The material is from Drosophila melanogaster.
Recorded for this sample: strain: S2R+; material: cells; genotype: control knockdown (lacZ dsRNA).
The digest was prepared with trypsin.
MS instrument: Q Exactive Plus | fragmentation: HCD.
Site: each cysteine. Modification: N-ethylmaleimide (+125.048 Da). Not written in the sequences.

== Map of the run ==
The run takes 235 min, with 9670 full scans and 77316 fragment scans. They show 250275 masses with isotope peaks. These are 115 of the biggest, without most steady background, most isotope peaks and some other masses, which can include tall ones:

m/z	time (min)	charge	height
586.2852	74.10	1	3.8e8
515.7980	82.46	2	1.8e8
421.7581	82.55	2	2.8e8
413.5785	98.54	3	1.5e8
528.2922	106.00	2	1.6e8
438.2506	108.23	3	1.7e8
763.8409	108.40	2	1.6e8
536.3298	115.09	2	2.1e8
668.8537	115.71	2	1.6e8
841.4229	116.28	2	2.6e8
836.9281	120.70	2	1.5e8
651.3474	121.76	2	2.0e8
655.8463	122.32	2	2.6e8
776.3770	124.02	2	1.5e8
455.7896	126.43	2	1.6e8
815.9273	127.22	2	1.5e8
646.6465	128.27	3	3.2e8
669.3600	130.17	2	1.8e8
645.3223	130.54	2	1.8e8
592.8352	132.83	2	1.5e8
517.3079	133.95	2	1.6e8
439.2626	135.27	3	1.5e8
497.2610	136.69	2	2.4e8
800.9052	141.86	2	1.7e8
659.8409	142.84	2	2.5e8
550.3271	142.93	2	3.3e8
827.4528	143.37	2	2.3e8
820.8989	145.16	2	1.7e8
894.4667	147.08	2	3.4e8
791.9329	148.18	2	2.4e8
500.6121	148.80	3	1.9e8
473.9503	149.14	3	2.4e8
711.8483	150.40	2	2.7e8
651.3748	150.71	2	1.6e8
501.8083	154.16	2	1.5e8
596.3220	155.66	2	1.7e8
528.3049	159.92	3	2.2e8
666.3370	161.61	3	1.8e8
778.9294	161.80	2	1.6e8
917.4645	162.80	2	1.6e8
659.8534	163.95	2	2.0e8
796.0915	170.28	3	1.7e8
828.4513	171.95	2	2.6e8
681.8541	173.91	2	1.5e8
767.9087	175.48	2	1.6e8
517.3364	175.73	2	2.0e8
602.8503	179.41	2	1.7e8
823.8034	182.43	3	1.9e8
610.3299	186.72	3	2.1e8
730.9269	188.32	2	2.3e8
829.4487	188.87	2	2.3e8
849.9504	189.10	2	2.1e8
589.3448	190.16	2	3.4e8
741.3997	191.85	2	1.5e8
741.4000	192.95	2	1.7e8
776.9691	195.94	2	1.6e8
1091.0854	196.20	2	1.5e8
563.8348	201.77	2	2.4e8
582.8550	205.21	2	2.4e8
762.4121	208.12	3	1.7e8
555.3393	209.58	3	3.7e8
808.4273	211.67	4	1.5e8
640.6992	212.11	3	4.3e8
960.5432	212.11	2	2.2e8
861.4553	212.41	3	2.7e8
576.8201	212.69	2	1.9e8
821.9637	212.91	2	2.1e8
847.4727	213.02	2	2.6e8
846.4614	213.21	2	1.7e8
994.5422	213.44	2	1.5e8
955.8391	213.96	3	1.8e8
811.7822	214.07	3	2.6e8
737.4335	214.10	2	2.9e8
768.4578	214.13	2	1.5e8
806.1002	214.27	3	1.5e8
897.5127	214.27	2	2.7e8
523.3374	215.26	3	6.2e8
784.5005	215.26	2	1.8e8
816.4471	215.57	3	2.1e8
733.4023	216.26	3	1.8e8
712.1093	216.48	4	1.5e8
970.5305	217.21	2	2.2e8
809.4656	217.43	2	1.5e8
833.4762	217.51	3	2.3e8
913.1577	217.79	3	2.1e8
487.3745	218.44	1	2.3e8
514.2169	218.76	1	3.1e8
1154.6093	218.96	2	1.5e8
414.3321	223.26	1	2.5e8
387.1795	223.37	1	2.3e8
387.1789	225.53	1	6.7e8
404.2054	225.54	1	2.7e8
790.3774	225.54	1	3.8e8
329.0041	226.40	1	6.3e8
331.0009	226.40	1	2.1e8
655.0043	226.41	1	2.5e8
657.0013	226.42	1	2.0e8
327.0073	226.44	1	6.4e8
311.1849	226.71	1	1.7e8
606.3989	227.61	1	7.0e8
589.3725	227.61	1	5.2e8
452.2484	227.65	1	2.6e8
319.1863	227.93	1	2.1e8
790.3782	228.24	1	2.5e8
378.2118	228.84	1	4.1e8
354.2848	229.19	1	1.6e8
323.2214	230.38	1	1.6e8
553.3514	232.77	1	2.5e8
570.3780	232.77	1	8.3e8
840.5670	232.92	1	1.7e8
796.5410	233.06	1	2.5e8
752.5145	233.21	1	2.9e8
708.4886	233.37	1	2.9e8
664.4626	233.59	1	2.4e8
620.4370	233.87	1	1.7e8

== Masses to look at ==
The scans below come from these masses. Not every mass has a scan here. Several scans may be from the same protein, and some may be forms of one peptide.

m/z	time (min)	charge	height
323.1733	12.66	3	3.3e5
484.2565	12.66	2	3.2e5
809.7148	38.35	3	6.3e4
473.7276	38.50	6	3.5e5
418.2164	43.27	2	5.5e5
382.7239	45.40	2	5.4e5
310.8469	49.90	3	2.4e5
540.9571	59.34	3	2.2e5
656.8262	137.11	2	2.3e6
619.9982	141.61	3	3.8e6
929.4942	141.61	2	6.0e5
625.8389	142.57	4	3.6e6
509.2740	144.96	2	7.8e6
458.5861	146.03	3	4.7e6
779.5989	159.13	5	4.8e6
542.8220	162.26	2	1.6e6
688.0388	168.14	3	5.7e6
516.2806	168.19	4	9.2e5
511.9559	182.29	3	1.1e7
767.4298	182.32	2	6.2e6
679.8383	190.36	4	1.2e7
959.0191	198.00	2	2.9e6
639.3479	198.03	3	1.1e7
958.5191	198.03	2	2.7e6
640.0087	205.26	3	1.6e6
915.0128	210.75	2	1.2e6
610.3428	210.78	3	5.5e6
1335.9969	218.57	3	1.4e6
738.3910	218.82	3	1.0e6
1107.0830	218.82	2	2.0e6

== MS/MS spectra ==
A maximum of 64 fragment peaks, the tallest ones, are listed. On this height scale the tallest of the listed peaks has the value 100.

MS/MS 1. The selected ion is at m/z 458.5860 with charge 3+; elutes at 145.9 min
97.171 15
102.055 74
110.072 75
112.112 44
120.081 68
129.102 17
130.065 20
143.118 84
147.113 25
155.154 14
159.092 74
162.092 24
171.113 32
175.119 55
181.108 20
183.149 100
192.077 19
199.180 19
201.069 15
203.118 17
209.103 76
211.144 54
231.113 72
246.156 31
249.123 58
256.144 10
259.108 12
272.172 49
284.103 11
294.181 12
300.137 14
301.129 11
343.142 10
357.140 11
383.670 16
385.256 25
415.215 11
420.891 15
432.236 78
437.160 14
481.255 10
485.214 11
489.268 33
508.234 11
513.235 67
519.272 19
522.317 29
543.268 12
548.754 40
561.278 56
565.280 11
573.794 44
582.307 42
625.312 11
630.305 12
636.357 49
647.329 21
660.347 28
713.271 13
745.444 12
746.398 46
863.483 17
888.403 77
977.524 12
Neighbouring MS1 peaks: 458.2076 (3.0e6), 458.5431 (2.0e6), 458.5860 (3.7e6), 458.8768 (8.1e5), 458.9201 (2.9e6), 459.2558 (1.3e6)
Fragment ions: no ion series assigned
Best hit: no reliable match

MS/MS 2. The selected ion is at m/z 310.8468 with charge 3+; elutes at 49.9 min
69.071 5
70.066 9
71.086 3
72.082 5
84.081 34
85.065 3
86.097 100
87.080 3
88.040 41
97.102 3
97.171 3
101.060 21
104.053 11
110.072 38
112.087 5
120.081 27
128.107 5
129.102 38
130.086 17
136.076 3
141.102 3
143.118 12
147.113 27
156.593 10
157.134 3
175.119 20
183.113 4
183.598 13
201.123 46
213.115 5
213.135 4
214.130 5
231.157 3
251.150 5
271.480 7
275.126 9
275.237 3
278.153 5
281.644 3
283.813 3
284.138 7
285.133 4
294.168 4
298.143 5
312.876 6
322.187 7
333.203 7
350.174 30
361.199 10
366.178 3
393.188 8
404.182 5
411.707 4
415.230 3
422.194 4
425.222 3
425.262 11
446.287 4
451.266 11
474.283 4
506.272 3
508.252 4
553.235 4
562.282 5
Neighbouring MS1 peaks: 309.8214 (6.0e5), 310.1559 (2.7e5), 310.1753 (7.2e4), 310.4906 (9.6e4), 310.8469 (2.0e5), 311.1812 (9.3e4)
Fragment ions: no ion series assigned
Best hit: no reliable match

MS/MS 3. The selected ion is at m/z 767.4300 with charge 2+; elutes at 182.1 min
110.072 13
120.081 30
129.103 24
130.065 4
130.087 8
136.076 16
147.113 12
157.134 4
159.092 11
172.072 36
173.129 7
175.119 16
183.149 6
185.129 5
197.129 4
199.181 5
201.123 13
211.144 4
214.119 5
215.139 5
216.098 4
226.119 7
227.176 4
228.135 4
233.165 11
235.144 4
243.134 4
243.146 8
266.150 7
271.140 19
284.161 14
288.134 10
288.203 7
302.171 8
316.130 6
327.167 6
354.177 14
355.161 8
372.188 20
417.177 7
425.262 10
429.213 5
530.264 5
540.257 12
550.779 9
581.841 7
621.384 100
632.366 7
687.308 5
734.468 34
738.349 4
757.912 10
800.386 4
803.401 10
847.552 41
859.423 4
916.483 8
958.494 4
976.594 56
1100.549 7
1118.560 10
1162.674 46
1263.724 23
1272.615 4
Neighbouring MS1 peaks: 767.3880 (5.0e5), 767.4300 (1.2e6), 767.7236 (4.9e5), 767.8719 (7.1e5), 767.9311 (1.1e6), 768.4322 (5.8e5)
Fragment ions: {"110.072": "immonium H", "159.092": "immonium W", "172.072": "b2", "173.129": "int(VT-CO)", "175.119": "y1", "183.149": "int(LP-CO)", "197.129": "int(PV)", "199.181": "int(LL-CO)", "201.123": "int(VT)", "211.144": "int(LP)", "214.119": "int(NV)", "215.139": "int(EL-CO)", "227.176": "int(LL)", "243.134": "int(EL)", "243.146": "a3", "271.140": "b3", "288.134": "int(TW)", "288.203": "y2", "316.130": "int(WE)", "354.177": "b4-H2O", "355.161": "b4-NH3", "372.188": "b4", "417.177": "int(TWE)", "425.262": "y3", "429.213": "int(WEL)", "530.264": "int(TWEL)", "540.257": "b5-H2O", "581.841": "y9(2+)", "621.384": "y5", "632.366": "y10(2+)", "687.308": "b6", "734.468": "y6", "847.552": "y7", "976.594": "y8", "1162.674": "y9", "1263.724": "y10"}
Best hit: GNVTWELLPVHLR
Estimated probability: 99%
From: SD07805p (Acly, Q6NR74)

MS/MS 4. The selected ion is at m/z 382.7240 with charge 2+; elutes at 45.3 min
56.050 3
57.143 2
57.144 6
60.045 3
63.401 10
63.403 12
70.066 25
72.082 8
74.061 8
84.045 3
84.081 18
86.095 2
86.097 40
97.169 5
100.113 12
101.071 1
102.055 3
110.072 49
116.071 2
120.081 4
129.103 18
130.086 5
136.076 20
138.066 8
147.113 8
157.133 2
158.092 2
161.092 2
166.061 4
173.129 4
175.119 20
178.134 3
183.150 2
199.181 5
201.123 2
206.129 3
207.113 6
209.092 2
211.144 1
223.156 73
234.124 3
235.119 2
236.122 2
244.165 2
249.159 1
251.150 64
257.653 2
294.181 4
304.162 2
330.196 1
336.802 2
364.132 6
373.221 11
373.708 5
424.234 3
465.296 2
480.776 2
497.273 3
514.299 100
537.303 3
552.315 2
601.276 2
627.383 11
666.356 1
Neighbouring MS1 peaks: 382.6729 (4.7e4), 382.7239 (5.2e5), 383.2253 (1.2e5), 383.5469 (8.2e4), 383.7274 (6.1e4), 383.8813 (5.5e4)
Fragment ions: no ion series assigned
Best hit: none found

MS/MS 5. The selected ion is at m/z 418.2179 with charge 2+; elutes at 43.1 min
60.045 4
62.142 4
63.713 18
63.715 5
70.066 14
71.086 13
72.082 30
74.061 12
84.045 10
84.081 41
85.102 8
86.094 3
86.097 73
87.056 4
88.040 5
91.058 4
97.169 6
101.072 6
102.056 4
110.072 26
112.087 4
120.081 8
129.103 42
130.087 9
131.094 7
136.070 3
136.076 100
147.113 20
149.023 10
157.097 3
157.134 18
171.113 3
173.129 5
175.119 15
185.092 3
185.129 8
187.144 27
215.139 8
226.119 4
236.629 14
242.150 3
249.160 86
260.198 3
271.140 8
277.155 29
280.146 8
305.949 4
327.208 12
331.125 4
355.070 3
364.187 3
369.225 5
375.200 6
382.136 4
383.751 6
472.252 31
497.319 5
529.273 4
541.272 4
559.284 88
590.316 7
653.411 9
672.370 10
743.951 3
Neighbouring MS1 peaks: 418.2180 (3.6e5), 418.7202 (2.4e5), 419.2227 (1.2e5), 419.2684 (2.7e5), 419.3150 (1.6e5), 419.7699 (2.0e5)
Fragment ions: {"60.045": "immonium S", "70.066": "immonium P", "84.045": "immonium E-H2O", "86.097": "immonium L/I", "102.056": "immonium E", "112.087": "immonium R-NH3", "136.076": "immonium Y", "157.097": "int(SP-CO)", "175.119": "y1", "185.092": "int(SP)", "236.629": "y4(2+)", "249.160": "a2", "271.140": "y5-H2O(2+)", "277.155": "b2", "280.146": "y5(2+)", "364.187": "b3", "375.200": "y3", "472.252": "y4", "541.272": "y5-H2O", "559.284": "y5", "672.370": "y6"}
Best hit: YLSPAER
Estimated probability: 70%
Close rivals: another sequence or form (30%)
From: SD07805p (Acly, Q6NR74), if the peptide is right

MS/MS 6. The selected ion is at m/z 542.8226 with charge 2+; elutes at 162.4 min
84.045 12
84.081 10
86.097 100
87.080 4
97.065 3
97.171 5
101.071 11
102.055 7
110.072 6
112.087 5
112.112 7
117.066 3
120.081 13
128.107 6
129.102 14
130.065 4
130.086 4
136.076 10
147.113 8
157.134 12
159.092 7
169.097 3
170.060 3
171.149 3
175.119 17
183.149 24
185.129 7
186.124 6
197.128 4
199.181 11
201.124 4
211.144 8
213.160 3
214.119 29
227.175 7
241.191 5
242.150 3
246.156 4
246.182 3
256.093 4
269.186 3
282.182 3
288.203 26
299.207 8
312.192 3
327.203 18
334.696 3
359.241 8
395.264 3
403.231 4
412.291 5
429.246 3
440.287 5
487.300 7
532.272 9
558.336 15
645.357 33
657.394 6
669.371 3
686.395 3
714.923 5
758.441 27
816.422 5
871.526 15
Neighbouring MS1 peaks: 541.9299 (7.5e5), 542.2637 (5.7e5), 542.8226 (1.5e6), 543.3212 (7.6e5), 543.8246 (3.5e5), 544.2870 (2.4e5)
Fragment ions: {"84.045": "immonium E-H2O", "86.097": "immonium L/I", "102.055": "immonium E", "112.087": "immonium R-NH3", "175.119": "y1", "186.124": "a3", "199.181": "int(LI-CO)", "213.160": "int(VL)", "214.119": "b3", "227.175": "int(LI)", "288.203": "y2", "299.207": "a4", "327.203": "b4", "403.231": "y3", "412.291": "a5", "440.287": "b5", "532.272": "y4", "645.357": "y5", "758.441": "y6", "871.526": "y7"}
Best hit: GGVLILEDIR
Estimated probability: 99%
From: Uncharacterized protein, isoform A (Dmel\CG14200, Q9VWH5)

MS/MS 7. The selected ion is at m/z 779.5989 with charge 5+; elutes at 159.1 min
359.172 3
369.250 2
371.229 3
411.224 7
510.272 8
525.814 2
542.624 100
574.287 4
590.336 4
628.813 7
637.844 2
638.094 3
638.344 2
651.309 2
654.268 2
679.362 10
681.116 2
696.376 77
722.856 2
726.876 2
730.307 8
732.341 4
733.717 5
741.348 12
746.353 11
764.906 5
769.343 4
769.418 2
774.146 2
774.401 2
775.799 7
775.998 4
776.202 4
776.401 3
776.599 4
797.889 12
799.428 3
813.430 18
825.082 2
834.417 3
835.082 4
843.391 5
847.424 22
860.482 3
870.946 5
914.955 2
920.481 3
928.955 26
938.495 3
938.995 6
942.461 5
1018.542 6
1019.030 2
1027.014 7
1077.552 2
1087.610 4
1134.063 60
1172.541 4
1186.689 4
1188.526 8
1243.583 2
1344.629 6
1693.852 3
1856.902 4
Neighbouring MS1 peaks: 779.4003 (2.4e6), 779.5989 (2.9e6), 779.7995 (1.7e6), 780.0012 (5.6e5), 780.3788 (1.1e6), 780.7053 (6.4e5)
Fragment ions: no ion series assigned
Best hit: unidentified

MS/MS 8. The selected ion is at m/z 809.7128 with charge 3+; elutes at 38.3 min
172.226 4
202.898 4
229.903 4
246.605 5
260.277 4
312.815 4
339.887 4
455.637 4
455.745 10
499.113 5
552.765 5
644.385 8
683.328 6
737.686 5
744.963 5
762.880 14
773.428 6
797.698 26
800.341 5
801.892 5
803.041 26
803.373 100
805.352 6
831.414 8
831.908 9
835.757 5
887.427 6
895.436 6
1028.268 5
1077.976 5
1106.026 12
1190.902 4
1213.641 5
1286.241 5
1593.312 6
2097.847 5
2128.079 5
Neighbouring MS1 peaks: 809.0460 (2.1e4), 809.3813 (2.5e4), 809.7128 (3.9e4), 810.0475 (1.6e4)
Fragment ions: no ion series assigned
Best hit: no reliable match

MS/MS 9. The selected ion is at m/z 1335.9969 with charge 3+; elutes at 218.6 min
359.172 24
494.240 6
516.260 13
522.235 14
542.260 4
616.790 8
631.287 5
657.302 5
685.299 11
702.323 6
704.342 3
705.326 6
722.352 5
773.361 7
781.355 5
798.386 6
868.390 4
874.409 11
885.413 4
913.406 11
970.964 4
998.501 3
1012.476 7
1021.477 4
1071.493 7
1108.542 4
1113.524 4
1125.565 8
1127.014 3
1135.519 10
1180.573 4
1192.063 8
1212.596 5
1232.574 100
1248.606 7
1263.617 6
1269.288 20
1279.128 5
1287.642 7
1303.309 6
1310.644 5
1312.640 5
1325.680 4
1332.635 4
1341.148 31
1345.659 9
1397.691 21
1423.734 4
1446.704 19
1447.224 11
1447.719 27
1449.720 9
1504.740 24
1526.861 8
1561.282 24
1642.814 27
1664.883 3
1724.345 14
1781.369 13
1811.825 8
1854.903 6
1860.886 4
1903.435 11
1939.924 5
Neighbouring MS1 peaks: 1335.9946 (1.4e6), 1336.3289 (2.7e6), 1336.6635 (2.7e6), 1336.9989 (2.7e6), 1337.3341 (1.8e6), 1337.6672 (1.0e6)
Fragment ions: {"359.172": "int(PFN)", "516.260": "y3", "522.235": "int(PFNY)", "542.260": "b5-NH3", "616.790": "y10(2+)", "631.287": "y4", "685.299": "y5-NH3", "702.323": "y5", "704.342": "b6-H2O", "705.326": "b6-NH3", "722.352": "b6", "773.361": "y6", "798.386": "int(PFNYYL)", "868.390": "b7-NH3", "874.409": "y7", "885.413": "b7", "998.501": "b8", "1021.477": "y8", "1071.493": "y18(2+)", "1113.524": "b9", "1127.014": "y19-NH3(2+)", "1135.519": "y9", "1192.063": "y20(2+)", "1212.596": "b10", "1232.574": "y10", "1248.606": "y21(2+)", "1269.288": "y32(3+)", "1312.640": "y22(2+)", "1325.680": "b11", "1332.635": "y23-NH3(2+)", "1341.148": "y23(2+)", "1345.659": "y11", "1397.691": "y24(2+)", "1446.704": "y12", "1447.224": "y25(2+)", "1447.719": "y25(2+)+i", "1504.740": "y26(2+)", "1561.282": "y27(2+)", "1642.814": "y28(2+)", "1724.345": "y29(2+)", "1781.369": "y30(2+)", "1811.825": "y15", "1854.903": "y31(2+)", "1903.435": "y32(2+)", "1939.924": "y16"}
Best hit: VTPFNYYLDVLGQLLQSDKSYDTLPNFTAADCLR
Estimated probability: 99%
From: SD07805p (Acly, Q6NR74)

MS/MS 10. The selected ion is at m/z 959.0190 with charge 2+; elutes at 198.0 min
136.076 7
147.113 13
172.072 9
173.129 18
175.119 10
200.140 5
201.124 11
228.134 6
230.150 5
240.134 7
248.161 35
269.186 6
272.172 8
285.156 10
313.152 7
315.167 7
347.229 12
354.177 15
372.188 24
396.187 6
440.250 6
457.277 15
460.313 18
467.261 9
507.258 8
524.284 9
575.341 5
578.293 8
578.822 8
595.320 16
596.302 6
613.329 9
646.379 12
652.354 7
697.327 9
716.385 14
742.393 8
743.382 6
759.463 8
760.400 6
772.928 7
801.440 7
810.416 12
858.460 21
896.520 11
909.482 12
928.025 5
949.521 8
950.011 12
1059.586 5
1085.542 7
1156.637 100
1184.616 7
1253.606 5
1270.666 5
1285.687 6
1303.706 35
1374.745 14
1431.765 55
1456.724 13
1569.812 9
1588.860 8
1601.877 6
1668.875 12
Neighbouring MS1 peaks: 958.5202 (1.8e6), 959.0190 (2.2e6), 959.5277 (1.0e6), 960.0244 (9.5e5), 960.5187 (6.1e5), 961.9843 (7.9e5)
Fragment ions: {"136.076": "immonium Y", "147.113": "y1", "172.072": "int(NG)", "173.129": "a2", "200.140": "int(IN-CO)", "201.124": "b2", "228.134": "int(IN)", "230.150": "y2-H2O", "248.161": "y2", "285.156": "int(ING)", "315.167": "b3", "347.229": "y3", "354.177": "b4-H2O", "372.188": "b4", "460.313": "y4", "467.261": "b5-H2O", "524.284": "b6-H2O", "575.341": "y5", "578.822": "y10(2+)", "595.320": "b7-H2O", "596.302": "b7-NH3", "613.329": "b7", "646.379": "y6", "652.354": "y11(2+)", "697.327": "int(PYHLAD)", "716.385": "y13(2+)", "742.393": "b8-H2O", "759.463": "y7", "760.400": "b8", "772.928": "y14(2+)", "801.440": "y15(2+)", "858.460": "y16(2+)", "896.520": "y8", "949.521": "precursor-H2O(2+)", "950.011": "precursor-NH3(2+)", "1059.586": "y9", "1156.637": "y10", "1270.666": "b12", "1285.687": "y11-H2O", "1303.706": "y11", "1374.745": "y12", "1431.765": "y13", "1456.724": "b14", "1569.812": "b15", "1601.877": "y15", "1668.875": "b16"}
Best hit: SINGLGAFPYHLADIVTK at M+1
Estimated probability: 99%
From: SD07805p (Acly, Q6NR74)

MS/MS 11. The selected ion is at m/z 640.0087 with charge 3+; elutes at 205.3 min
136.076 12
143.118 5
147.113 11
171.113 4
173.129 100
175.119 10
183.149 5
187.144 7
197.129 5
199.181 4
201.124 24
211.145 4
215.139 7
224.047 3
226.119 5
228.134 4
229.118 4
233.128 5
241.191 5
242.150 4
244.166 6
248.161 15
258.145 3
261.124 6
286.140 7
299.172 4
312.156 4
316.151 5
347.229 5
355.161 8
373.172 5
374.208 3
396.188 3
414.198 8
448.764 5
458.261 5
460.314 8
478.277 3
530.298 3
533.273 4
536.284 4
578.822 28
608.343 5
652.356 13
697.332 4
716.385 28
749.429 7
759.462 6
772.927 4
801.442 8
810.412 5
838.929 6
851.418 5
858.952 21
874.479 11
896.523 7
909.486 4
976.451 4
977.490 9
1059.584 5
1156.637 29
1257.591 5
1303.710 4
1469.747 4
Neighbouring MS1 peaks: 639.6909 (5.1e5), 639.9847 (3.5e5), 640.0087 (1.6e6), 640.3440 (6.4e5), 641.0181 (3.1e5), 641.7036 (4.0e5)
Fragment ions: {"136.076": "immonium Y", "143.118": "int(GL-CO)", "147.113": "y1", "171.113": "int(GL)", "173.129": "a2", "201.124": "b2", "228.134": "int(GLG)", "229.118": "int(IN(deam))", "233.128": "int(PY-CO)", "242.150": "int(LGA)", "248.161": "y2", "261.124": "int(PY)", "286.140": "int(IN(deam)G)", "299.172": "int(GLGA)", "316.151": "b3", "347.229": "y3", "355.161": "b4-H2O", "373.172": "b4", "448.764": "y8(2+)", "460.314": "y4", "530.298": "y9(2+)", "578.822": "y10(2+)", "652.356": "y11(2+)", "697.332": "int(PYHLAD)", "716.385": "y13(2+)", "759.462": "y7", "772.927": "y14(2+)", "801.442": "y15(2+)", "858.952": "y16(2+)", "896.523": "y8", "1059.584": "y9", "1156.637": "y10", "1303.710": "y11"}
Best hit: SIN(deam)GLGAFPYHLADIVTK at M+1
Estimated probability: 90%
From: SD07805p (Acly, Q6NR74)

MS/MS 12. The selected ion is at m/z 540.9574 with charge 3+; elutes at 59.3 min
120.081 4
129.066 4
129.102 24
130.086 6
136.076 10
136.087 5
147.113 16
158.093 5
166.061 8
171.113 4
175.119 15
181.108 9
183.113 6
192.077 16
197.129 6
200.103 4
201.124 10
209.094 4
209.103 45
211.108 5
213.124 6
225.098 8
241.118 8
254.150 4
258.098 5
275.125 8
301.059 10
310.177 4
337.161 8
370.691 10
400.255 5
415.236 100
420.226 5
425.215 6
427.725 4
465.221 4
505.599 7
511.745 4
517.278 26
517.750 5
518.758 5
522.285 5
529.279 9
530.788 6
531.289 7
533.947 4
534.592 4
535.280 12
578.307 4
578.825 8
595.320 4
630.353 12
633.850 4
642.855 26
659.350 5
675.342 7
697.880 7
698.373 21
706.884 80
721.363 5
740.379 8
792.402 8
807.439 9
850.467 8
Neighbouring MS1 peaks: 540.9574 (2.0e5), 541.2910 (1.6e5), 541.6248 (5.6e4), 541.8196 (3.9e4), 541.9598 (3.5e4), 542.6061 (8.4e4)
Fragment ions: {"158.093": "y1-NH3", "175.119": "y1", "181.108": "a2", "209.103": "b2", "337.161": "b3", "415.236": "y6(2+)", "465.221": "b4", "517.278": "y12(3+)", "522.285": "y8(2+)", "535.280": "precursor-NH3(3+)", "578.307": "b5", "578.825": "y9(2+)", "633.850": "y10-H2O(2+)", "642.855": "y10(2+)", "697.880": "y11-H2O(2+)", "698.373": "y5-H2O", "706.884": "y11(2+)", "792.402": "b7"}
Best hit: AHQQLVDLREQQR
Estimated probability: 99%
From: Uncharacterized protein, isoform A (Dmel\CG14200, Q9VWH5)

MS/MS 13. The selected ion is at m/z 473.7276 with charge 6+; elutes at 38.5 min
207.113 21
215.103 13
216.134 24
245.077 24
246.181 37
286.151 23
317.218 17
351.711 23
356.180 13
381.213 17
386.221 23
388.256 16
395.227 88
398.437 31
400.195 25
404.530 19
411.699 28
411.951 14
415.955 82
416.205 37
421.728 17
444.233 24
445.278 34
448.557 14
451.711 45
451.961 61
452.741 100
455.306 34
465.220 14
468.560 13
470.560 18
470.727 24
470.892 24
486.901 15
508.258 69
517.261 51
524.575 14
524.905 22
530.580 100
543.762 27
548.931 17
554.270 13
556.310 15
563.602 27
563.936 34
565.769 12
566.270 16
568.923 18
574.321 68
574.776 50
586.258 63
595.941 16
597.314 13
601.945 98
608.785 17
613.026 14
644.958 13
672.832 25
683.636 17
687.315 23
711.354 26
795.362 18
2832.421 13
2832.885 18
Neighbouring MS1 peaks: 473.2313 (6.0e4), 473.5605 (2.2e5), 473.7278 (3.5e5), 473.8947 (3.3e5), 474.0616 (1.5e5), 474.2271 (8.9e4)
Fragment ions: no ion series assigned
Best hit: unknown

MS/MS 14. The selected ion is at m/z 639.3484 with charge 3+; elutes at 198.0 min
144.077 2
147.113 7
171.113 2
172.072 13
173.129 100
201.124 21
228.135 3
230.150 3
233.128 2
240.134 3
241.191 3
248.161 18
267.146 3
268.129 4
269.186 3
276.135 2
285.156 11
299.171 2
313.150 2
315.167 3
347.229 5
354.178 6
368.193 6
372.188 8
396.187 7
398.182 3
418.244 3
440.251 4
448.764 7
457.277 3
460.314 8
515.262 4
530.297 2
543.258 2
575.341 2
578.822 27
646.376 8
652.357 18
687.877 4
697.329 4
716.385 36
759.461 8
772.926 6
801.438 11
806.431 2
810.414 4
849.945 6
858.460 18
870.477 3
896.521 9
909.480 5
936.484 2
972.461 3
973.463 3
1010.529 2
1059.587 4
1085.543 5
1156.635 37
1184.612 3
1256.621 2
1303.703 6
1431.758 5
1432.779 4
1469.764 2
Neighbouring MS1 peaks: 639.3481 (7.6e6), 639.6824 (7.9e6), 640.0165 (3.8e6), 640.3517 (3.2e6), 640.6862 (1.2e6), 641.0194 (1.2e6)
Fragment ions: {"144.077": "int(NG-CO)", "147.113": "y1", "171.113": "int(GL)", "172.072": "int(NG)", "173.129": "a2", "201.124": "b2", "228.135": "int(IN)", "230.150": "y2-H2O", "248.161": "y2", "276.135": "int(GAF)", "285.156": "int(ING)", "299.171": "int(GLGA)", "315.167": "b3", "347.229": "y3", "354.178": "b4-H2O", "372.188": "b4", "398.182": "int(PYH)", "440.251": "y8-NH3(2+)", "448.764": "y8(2+)", "460.314": "y4", "530.297": "y9(2+)", "575.341": "y5", "578.822": "y10(2+)", "646.376": "y6", "652.357": "y11(2+)", "687.877": "y12(2+)", "697.329": "int(PYHLAD)", "716.385": "y13(2+)", "759.461": "y7", "772.926": "y14(2+)", "801.438": "y15(2+)", "849.945": "y16-NH3(2+)", "858.460": "y16(2+)", "896.521": "y8", "1059.587": "y9", "1156.635": "y10", "1303.703": "y11", "1431.758": "y13"}
Best hit: SINGLGAFPYHLADIVTK
Estimated probability: 99%
From: SD07805p (Acly, Q6NR74)

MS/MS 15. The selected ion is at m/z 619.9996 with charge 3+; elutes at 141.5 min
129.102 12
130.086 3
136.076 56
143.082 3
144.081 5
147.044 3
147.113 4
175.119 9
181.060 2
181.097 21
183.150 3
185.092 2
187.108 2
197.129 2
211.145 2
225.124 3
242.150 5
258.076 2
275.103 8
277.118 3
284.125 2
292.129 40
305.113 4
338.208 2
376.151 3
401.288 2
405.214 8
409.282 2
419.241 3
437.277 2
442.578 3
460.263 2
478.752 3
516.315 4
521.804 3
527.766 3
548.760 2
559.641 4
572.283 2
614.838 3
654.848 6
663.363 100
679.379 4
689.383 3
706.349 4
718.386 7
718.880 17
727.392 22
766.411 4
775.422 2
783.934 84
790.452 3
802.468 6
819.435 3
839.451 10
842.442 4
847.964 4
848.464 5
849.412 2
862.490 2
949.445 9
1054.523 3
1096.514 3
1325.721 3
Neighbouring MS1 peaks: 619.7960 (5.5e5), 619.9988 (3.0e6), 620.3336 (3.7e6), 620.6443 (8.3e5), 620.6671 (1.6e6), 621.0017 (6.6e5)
Fragment ions: {"136.076": "immonium Y", "175.119": "y1", "242.150": "int(QL)", "275.103": "b2-NH3", "284.125": "int(PGE)", "292.129": "b2", "405.214": "b3", "460.263": "y3", "521.804": "y8(2+)", "572.283": "y4-NH3", "614.838": "y10(2+)", "654.848": "y11-NH3(2+)", "663.363": "y11(2+)", "718.386": "y12-H2O(2+)", "718.880": "y12-NH3(2+)", "727.392": "y12(2+)", "775.422": "y13-NH3(2+)", "783.934": "y13(2+)", "839.451": "y14-NH3(2+)", "842.442": "b14(2+)", "847.964": "y14(2+)", "848.464": "y14(2+)+i", "1325.721": "y11"}
Best hit: YQLQPGELLLNERER
Estimated probability: 99%
From: Uncharacterized protein, isoform A (Dmel\CG14200, Q9VWH5)

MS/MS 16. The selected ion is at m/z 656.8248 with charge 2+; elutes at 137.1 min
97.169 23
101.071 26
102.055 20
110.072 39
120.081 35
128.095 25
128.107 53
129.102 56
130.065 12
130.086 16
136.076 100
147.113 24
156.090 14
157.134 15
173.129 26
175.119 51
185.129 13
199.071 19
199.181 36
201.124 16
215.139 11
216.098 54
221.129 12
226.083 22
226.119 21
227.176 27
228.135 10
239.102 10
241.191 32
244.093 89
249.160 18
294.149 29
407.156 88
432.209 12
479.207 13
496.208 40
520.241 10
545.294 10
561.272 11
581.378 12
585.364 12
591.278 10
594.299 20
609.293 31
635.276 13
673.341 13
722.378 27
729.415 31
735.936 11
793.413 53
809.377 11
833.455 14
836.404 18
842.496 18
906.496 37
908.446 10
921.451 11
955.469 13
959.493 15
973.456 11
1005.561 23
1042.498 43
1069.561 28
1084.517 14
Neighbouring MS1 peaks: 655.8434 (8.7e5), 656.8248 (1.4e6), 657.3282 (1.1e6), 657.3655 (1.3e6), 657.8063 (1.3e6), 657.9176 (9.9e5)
Fragment ions: {"102.055": "immonium E", "129.102": "y1-H2O", "130.086": "y1-NH3", "136.076": "immonium Y", "147.113": "y1", "157.134": "int(LA-CO)", "173.129": "int(IS-CO)", "185.129": "int(LA)", "199.181": "int(LI-CO)", "201.124": "int(IS)", "216.098": "a2", "226.083": "b2-H2O", "227.176": "int(LI)", "244.093": "b2", "294.149": "y2", "407.156": "b3", "432.209": "y4-CH4SO", "496.208": "y4", "520.241": "b4", "545.294": "y5-CH4SO", "591.278": "b5", "609.293": "y5", "722.378": "y6", "729.415": "y7-CH4SO", "793.413": "y7", "842.496": "y8-CH4SO", "906.496": "y8", "1005.561": "y9-CH4SO", "1069.561": "y9"}
Best hit: NEYLALISDM(ox)K
Estimated probability: 99%
From: SD07805p (Acly, Q6NR74)

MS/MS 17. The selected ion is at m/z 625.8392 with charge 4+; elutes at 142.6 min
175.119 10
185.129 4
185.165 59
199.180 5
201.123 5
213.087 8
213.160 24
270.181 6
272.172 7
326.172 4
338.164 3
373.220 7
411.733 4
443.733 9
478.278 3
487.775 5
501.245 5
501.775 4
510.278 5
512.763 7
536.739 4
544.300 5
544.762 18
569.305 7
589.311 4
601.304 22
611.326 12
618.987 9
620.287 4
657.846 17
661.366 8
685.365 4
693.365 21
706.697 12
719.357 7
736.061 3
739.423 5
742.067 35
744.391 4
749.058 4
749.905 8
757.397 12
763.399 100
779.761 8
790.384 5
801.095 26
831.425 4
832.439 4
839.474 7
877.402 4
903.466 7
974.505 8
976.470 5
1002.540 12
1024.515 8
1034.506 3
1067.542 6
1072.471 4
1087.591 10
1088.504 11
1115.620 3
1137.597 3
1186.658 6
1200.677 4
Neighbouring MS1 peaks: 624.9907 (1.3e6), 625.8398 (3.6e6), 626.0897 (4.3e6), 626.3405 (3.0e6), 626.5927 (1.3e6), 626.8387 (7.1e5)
Fragment ions: {"175.119": "y1", "185.129": "int(LA)", "185.165": "a2", "201.123": "int(IS)", "213.160": "b2", "270.181": "b3", "272.172": "y2", "373.220": "y3", "411.733": "y7-CH4SO(2+)", "443.733": "y7(2+)", "501.245": "y8(2+)", "501.775": "b9(2+)", "510.278": "y4", "512.763": "y9-CH4SO(2+)", "544.762": "y9(2+)", "569.305": "y10-CH4SO(2+)", "601.304": "y10(2+)", "611.326": "y5", "657.846": "y11(2+)", "661.366": "y12-CH4SO(2+)", "693.365": "y12(2+)", "706.697": "y18(3+)", "739.423": "y6", "744.391": "y19(3+)", "749.905": "y13(2+)", "763.399": "y20(3+)", "801.095": "y21(3+)", "839.474": "b8", "1002.540": "b9", "1024.515": "y9-CH4SO", "1115.620": "b10", "1137.597": "y10-CH4SO", "1186.658": "b11"}
Best hit: VLGIGRNEYLALISDM(ox)KTHTPR
Estimated probability: 99%
From: SD07805p (Acly, Q6NR74)

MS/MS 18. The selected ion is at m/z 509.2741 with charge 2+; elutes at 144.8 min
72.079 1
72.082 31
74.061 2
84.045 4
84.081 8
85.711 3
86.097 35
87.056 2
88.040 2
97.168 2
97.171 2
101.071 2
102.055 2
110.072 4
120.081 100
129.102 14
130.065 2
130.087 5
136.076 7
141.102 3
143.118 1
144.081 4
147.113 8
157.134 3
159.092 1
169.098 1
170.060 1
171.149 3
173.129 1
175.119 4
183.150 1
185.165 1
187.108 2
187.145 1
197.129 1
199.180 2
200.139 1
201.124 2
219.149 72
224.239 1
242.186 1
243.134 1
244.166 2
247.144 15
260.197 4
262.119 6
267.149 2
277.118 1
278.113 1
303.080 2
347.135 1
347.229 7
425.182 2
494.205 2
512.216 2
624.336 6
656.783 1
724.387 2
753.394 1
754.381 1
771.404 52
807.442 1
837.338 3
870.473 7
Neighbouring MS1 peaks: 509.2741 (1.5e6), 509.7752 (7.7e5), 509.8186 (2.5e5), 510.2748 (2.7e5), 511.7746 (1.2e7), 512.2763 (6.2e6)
Fragment ions: {"72.082": "immonium V", "84.081": "immonium K-NH3", "86.097": "immonium L/I", "87.056": "immonium N", "120.081": "immonium F", "129.102": "y1-H2O", "130.087": "y1-NH3", "136.076": "immonium Y", "147.113": "y1", "173.129": "int(SL-CO)", "201.124": "int(SL)", "219.149": "a2", "242.186": "y2-H2O", "247.144": "b2", "260.197": "y2", "262.119": "int(FN)", "278.113": "int(NY)", "347.229": "y3", "425.182": "int(FNY)", "512.216": "int(FNYS)", "624.336": "y5", "753.394": "y6-H2O", "754.381": "y6-NH3", "771.404": "y6", "870.473": "y7"}
Best hit: FVFNYSLK
Estimated probability: 99%
From: SD07805p (Acly, Q6NR74)

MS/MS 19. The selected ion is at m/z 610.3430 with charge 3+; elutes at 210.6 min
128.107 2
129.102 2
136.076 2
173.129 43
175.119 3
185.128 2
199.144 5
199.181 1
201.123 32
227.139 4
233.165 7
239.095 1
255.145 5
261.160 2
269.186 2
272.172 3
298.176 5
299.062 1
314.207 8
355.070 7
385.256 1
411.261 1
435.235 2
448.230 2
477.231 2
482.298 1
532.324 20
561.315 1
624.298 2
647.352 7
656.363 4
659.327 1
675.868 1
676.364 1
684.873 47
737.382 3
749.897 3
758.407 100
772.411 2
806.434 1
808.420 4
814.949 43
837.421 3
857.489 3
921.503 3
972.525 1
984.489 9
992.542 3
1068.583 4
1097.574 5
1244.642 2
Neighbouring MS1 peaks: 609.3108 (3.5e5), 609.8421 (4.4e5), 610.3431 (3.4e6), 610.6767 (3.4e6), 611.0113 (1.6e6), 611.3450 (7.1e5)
Fragment ions: {"173.129": "a2", "175.119": "y1", "201.123": "b2", "233.165": "int(IF-CO)", "255.145": "y2-NH3", "261.160": "int(IF)", "272.172": "y2", "314.207": "b3", "385.256": "y3", "448.230": "int(FGSR)", "532.324": "y4", "647.352": "y5", "656.363": "y11(2+)", "675.868": "y12-H2O(2+)", "676.364": "y12-NH3(2+)", "684.873": "y12(2+)", "749.897": "y13-NH3(2+)", "758.407": "y13(2+)", "806.434": "y14-NH3(2+)", "814.949": "y14(2+)", "857.489": "y7", "972.525": "b9", "1068.583": "y9"}
Best hit: SLIFGSRPNPLDFLPR
Estimated probability: 99%
From: SD07805p (Acly, Q6NR74)

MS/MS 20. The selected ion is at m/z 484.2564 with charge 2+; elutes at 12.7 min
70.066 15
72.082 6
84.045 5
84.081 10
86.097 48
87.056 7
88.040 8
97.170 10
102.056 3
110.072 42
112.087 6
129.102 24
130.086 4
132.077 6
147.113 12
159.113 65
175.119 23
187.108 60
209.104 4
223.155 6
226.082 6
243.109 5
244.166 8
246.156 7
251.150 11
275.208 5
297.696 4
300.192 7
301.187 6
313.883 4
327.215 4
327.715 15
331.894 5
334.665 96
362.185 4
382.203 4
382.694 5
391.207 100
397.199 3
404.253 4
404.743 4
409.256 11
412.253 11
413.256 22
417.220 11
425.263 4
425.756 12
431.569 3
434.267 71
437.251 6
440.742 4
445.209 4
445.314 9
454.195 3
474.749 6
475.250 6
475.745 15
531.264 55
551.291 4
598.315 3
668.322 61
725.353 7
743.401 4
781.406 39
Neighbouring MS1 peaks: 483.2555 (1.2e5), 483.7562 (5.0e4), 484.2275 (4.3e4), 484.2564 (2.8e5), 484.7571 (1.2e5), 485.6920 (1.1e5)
Fragment ions: {"72.082": "immonium V", "84.045": "immonium Q-NH3", "86.097": "immonium L/I", "87.056": "immonium N", "110.072": "immonium H", "112.087": "immonium R-NH3", "159.113": "a2", "175.119": "y1", "187.108": "b2", "223.155": "int(LH-CO)", "243.109": "int(NQ)", "251.150": "int(LH)", "300.192": "b3", "334.665": "y5(2+)", "382.694": "y6-NH3(2+)", "391.207": "y6(2+)", "397.199": "b7(2+)", "409.256": "a4", "417.220": "y3", "437.251": "b4", "440.742": "y7(2+)", "475.250": "precursor-H2O(2+)", "475.745": "precursor-NH3(2+)", "531.264": "y4", "551.291": "b5", "668.322": "y5", "781.406": "y6"}
Best hit: SVLHNNQR
Estimated probability: 99%
From: SD07805p (Acly, Q6NR74)

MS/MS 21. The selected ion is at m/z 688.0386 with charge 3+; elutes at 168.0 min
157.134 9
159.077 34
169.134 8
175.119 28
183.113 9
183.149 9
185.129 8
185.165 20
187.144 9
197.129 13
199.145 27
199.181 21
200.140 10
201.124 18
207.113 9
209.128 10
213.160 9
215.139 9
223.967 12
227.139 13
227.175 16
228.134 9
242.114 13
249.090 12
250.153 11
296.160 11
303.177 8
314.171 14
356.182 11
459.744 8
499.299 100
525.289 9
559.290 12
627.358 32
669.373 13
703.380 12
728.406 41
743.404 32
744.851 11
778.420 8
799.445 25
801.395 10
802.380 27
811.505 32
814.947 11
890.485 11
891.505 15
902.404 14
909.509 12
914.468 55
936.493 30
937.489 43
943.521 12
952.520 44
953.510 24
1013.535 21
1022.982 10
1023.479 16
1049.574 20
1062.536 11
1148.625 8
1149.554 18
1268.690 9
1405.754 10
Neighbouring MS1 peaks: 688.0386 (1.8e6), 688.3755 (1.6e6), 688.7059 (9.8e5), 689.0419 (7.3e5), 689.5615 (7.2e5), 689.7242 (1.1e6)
Fragment ions: {"157.134": "int(AI-CO)", "159.077": "b2", "169.134": "int(PV-CO)", "175.119": "y1", "185.129": "int(AI)", "185.165": "int(IV-CO)", "197.129": "int(PV)", "199.181": "int(LI-CO)", "200.140": "int(VQ-CO)", "213.160": "int(IV)", "227.175": "int(LI)", "228.134": "int(VQ)", "250.153": "y4(2+)", "303.177": "y2", "459.744": "b11-H2O(2+)", "499.299": "y4", "525.289": "b12(2+)", "627.358": "y5", "703.380": "y13(2+)", "728.406": "y6", "799.445": "y7", "914.468": "y8", "936.493": "b11", "943.521": "y19-H2O(2+)", "952.520": "y19(2+)", "1013.535": "y9", "1049.574": "b12", "1268.690": "y12", "1405.754": "y13"}
Best hit: SASGAGLIHAAIVDATQPVQR
Estimated probability: 99%
From: Uncharacterized protein, isoform A (Dmel\CG14200, Q9VWH5)

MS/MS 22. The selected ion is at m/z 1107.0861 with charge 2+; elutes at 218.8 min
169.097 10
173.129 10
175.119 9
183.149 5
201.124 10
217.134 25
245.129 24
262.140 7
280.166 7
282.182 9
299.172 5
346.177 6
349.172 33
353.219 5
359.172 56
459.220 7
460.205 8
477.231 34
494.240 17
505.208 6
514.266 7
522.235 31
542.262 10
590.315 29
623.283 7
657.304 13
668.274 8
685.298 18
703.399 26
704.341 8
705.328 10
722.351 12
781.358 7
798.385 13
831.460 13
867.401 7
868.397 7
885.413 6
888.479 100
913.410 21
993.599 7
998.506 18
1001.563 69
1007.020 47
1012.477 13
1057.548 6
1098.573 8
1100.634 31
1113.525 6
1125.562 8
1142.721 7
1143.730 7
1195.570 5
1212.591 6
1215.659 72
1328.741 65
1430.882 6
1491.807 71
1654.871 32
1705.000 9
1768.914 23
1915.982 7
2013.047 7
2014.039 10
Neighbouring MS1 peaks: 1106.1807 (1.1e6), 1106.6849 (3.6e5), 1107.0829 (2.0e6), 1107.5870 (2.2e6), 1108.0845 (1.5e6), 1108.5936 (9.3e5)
Relative to scan 9, this peptide measures about 1792.81 Da lighter. Shared peaks include scan 9's b6, b7, b8, b9 and b10. Shifted by that mass, divided by the ion's charge: that scan's y32(2+) to 1007.020 (y17(2+) here).
Fragment ions: {"173.129": "a2", "201.124": "b2", "217.134": "int(PF-CO)", "245.129": "int(PF)", "262.140": "y2", "280.166": "b3-H2O", "299.172": "int(LGQ)", "346.177": "int(TPF)", "349.172": "y3", "359.172": "int(PFN)", "459.220": "y4-H2O", "460.205": "y4-NH3", "477.231": "y4", "522.235": "int(PFNY)", "542.262": "b5-NH3", "590.315": "y5", "685.298": "int(PFNYY)", "703.399": "y6", "704.341": "b6-H2O", "705.328": "b6-NH3", "722.351": "b6", "798.385": "int(PFNYYL)", "831.460": "y7", "867.401": "b7-H2O", "868.397": "b7-NH3", "885.413": "b7", "888.479": "y8", "998.506": "b8", "1001.563": "y9", "1007.020": "y17(2+)", "1057.548": "y18(2+)", "1098.573": "precursor-NH3(2+)", "1100.634": "y10", "1113.525": "b9", "1195.570": "b10-NH3", "1212.591": "b10", "1215.659": "y11", "1328.741": "y12", "1491.807": "y13", "1654.871": "y14", "1768.914": "y15", "1915.982": "y16", "2013.047": "y17", "2014.039": "y17+i"}
Best hit: VTPFNYYLDVLGQLLQSDK
Estimated probability: 90%
From: SD07805p (Acly, Q6NR74)

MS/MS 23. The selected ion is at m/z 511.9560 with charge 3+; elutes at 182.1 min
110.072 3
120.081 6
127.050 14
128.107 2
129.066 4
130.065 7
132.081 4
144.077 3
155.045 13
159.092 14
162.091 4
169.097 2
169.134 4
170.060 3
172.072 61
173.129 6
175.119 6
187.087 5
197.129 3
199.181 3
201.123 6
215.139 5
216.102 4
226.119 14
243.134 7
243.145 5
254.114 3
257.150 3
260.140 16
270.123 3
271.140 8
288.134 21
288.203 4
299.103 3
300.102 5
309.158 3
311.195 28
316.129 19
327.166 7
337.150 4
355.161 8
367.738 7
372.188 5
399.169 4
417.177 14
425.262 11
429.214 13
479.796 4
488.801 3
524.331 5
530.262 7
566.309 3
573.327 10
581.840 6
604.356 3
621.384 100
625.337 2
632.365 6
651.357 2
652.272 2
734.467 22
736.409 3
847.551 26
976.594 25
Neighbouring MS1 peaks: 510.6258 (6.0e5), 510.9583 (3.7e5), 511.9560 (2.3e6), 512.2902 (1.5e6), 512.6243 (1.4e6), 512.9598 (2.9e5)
Same neutral mass as scan 3, at another charge and at about the same time. Recurring here: that scan's y2, y3, y5, y6, y7, y8, y9(2+) and y10(2+).
Fragment ions: {"110.072": "immonium H", "144.077": "a2", "155.045": "b2-NH3", "159.092": "immonium W", "169.134": "int(PV-CO)", "172.072": "b2", "173.129": "int(VT-CO)", "175.119": "y1", "197.129": "int(PV)", "201.123": "int(VT)", "215.139": "int(EL-CO)", "243.134": "int(EL)", "243.145": "a3", "254.114": "b3-NH3", "260.140": "int(TW-CO)", "270.123": "int(TW-H2O)", "271.140": "b3", "288.134": "int(TW)", "288.203": "y2", "311.195": "y5(2+)", "316.129": "int(WE)", "355.161": "b4-NH3", "367.738": "y6(2+)", "372.188": "b4", "399.169": "int(TWE-H2O)", "417.177": "int(TWE)", "425.262": "y3", "429.214": "int(WEL)", "479.796": "y8-H2O(2+)", "488.801": "y8(2+)", "524.331": "y4", "530.262": "int(TWEL)", "573.327": "y9-NH3(2+)", "581.840": "y9(2+)", "604.356": "y5-NH3", "621.384": "y5", "632.365": "y10(2+)", "734.467": "y6", "847.551": "y7", "976.594": "y8"}
Best hit: GNVTWELLPVHLR
Estimated probability: 99%
From: SD07805p (Acly, Q6NR74)

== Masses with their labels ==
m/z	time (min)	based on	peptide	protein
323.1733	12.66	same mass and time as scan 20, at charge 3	SVLHNNQR	Acly
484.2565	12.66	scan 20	SVLHNNQR	Acly
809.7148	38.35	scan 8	unassigned	-
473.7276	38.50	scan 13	unassigned	-
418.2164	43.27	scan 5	YLSPAER (uncertain)	Acly, if the peptide is right
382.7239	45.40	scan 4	unassigned	-
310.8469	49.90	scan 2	unassigned	-
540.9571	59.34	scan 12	AHQQLVDLREQQR	Uncharacterized protein, isoform A (Q9VWH5)
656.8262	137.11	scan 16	NEYLALISDM(ox)K	Acly
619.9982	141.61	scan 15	YQLQPGELLLNERER	Uncharacterized protein, isoform A (Q9VWH5)
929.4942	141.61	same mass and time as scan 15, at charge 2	YQLQPGELLLNERER	Uncharacterized protein, isoform A (Q9VWH5)
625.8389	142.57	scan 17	VLGIGRNEYLALISDM(ox)KTHTPR	Acly
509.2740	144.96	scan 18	FVFNYSLK	Acly
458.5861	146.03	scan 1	unassigned	-
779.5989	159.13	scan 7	unassigned	-
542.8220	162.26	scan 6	GGVLILEDIR	Uncharacterized protein, isoform A (Q9VWH5)
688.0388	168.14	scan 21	SASGAGLIHAAIVDATQPVQR	Uncharacterized protein, isoform A (Q9VWH5)
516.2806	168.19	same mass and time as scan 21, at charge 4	SASGAGLIHAAIVDATQPVQR	Uncharacterized protein, isoform A (Q9VWH5)
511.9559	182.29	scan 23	GNVTWELLPVHLR	Acly
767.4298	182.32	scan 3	GNVTWELLPVHLR	Acly
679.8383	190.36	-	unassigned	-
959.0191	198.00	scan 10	SINGLGAFPYHLADIVTK at M+1	Acly
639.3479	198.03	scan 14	SINGLGAFPYHLADIVTK	Acly
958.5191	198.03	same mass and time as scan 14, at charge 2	SINGLGAFPYHLADIVTK	Acly
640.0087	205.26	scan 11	SIN(deam)GLGAFPYHLADIVTK at M+1	Acly
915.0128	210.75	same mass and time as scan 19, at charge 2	SLIFGSRPNPLDFLPR	Acly
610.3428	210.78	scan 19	SLIFGSRPNPLDFLPR	Acly
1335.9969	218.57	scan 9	VTPFNYYLDVLGQLLQSDKSYDTLPNFTAADCLR	Acly
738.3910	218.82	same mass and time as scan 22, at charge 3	VTPFNYYLDVLGQLLQSDK	Acly
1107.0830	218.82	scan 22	VTPFNYYLDVLGQLLQSDK	Acly

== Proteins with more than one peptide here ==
- Scans 3, 9, 10, 11, 14, 16, 17, 18, 19, 20, 22 and 23: 9 peptides of SD07805p (Acly, Q6NR74). These scans cover residues 33-53, 58-65, 93-110 and 114-185 of its 928 residues. Scan 5 may belong here too.
- Scans 6, 12, 15 and 21: 4 peptides of Uncharacterized protein, isoform A (Dmel\CG14200, Q9VWH5). These scans cover residues 1040-1070, 1182-1196 and 1522-1534 of its 2037 residues.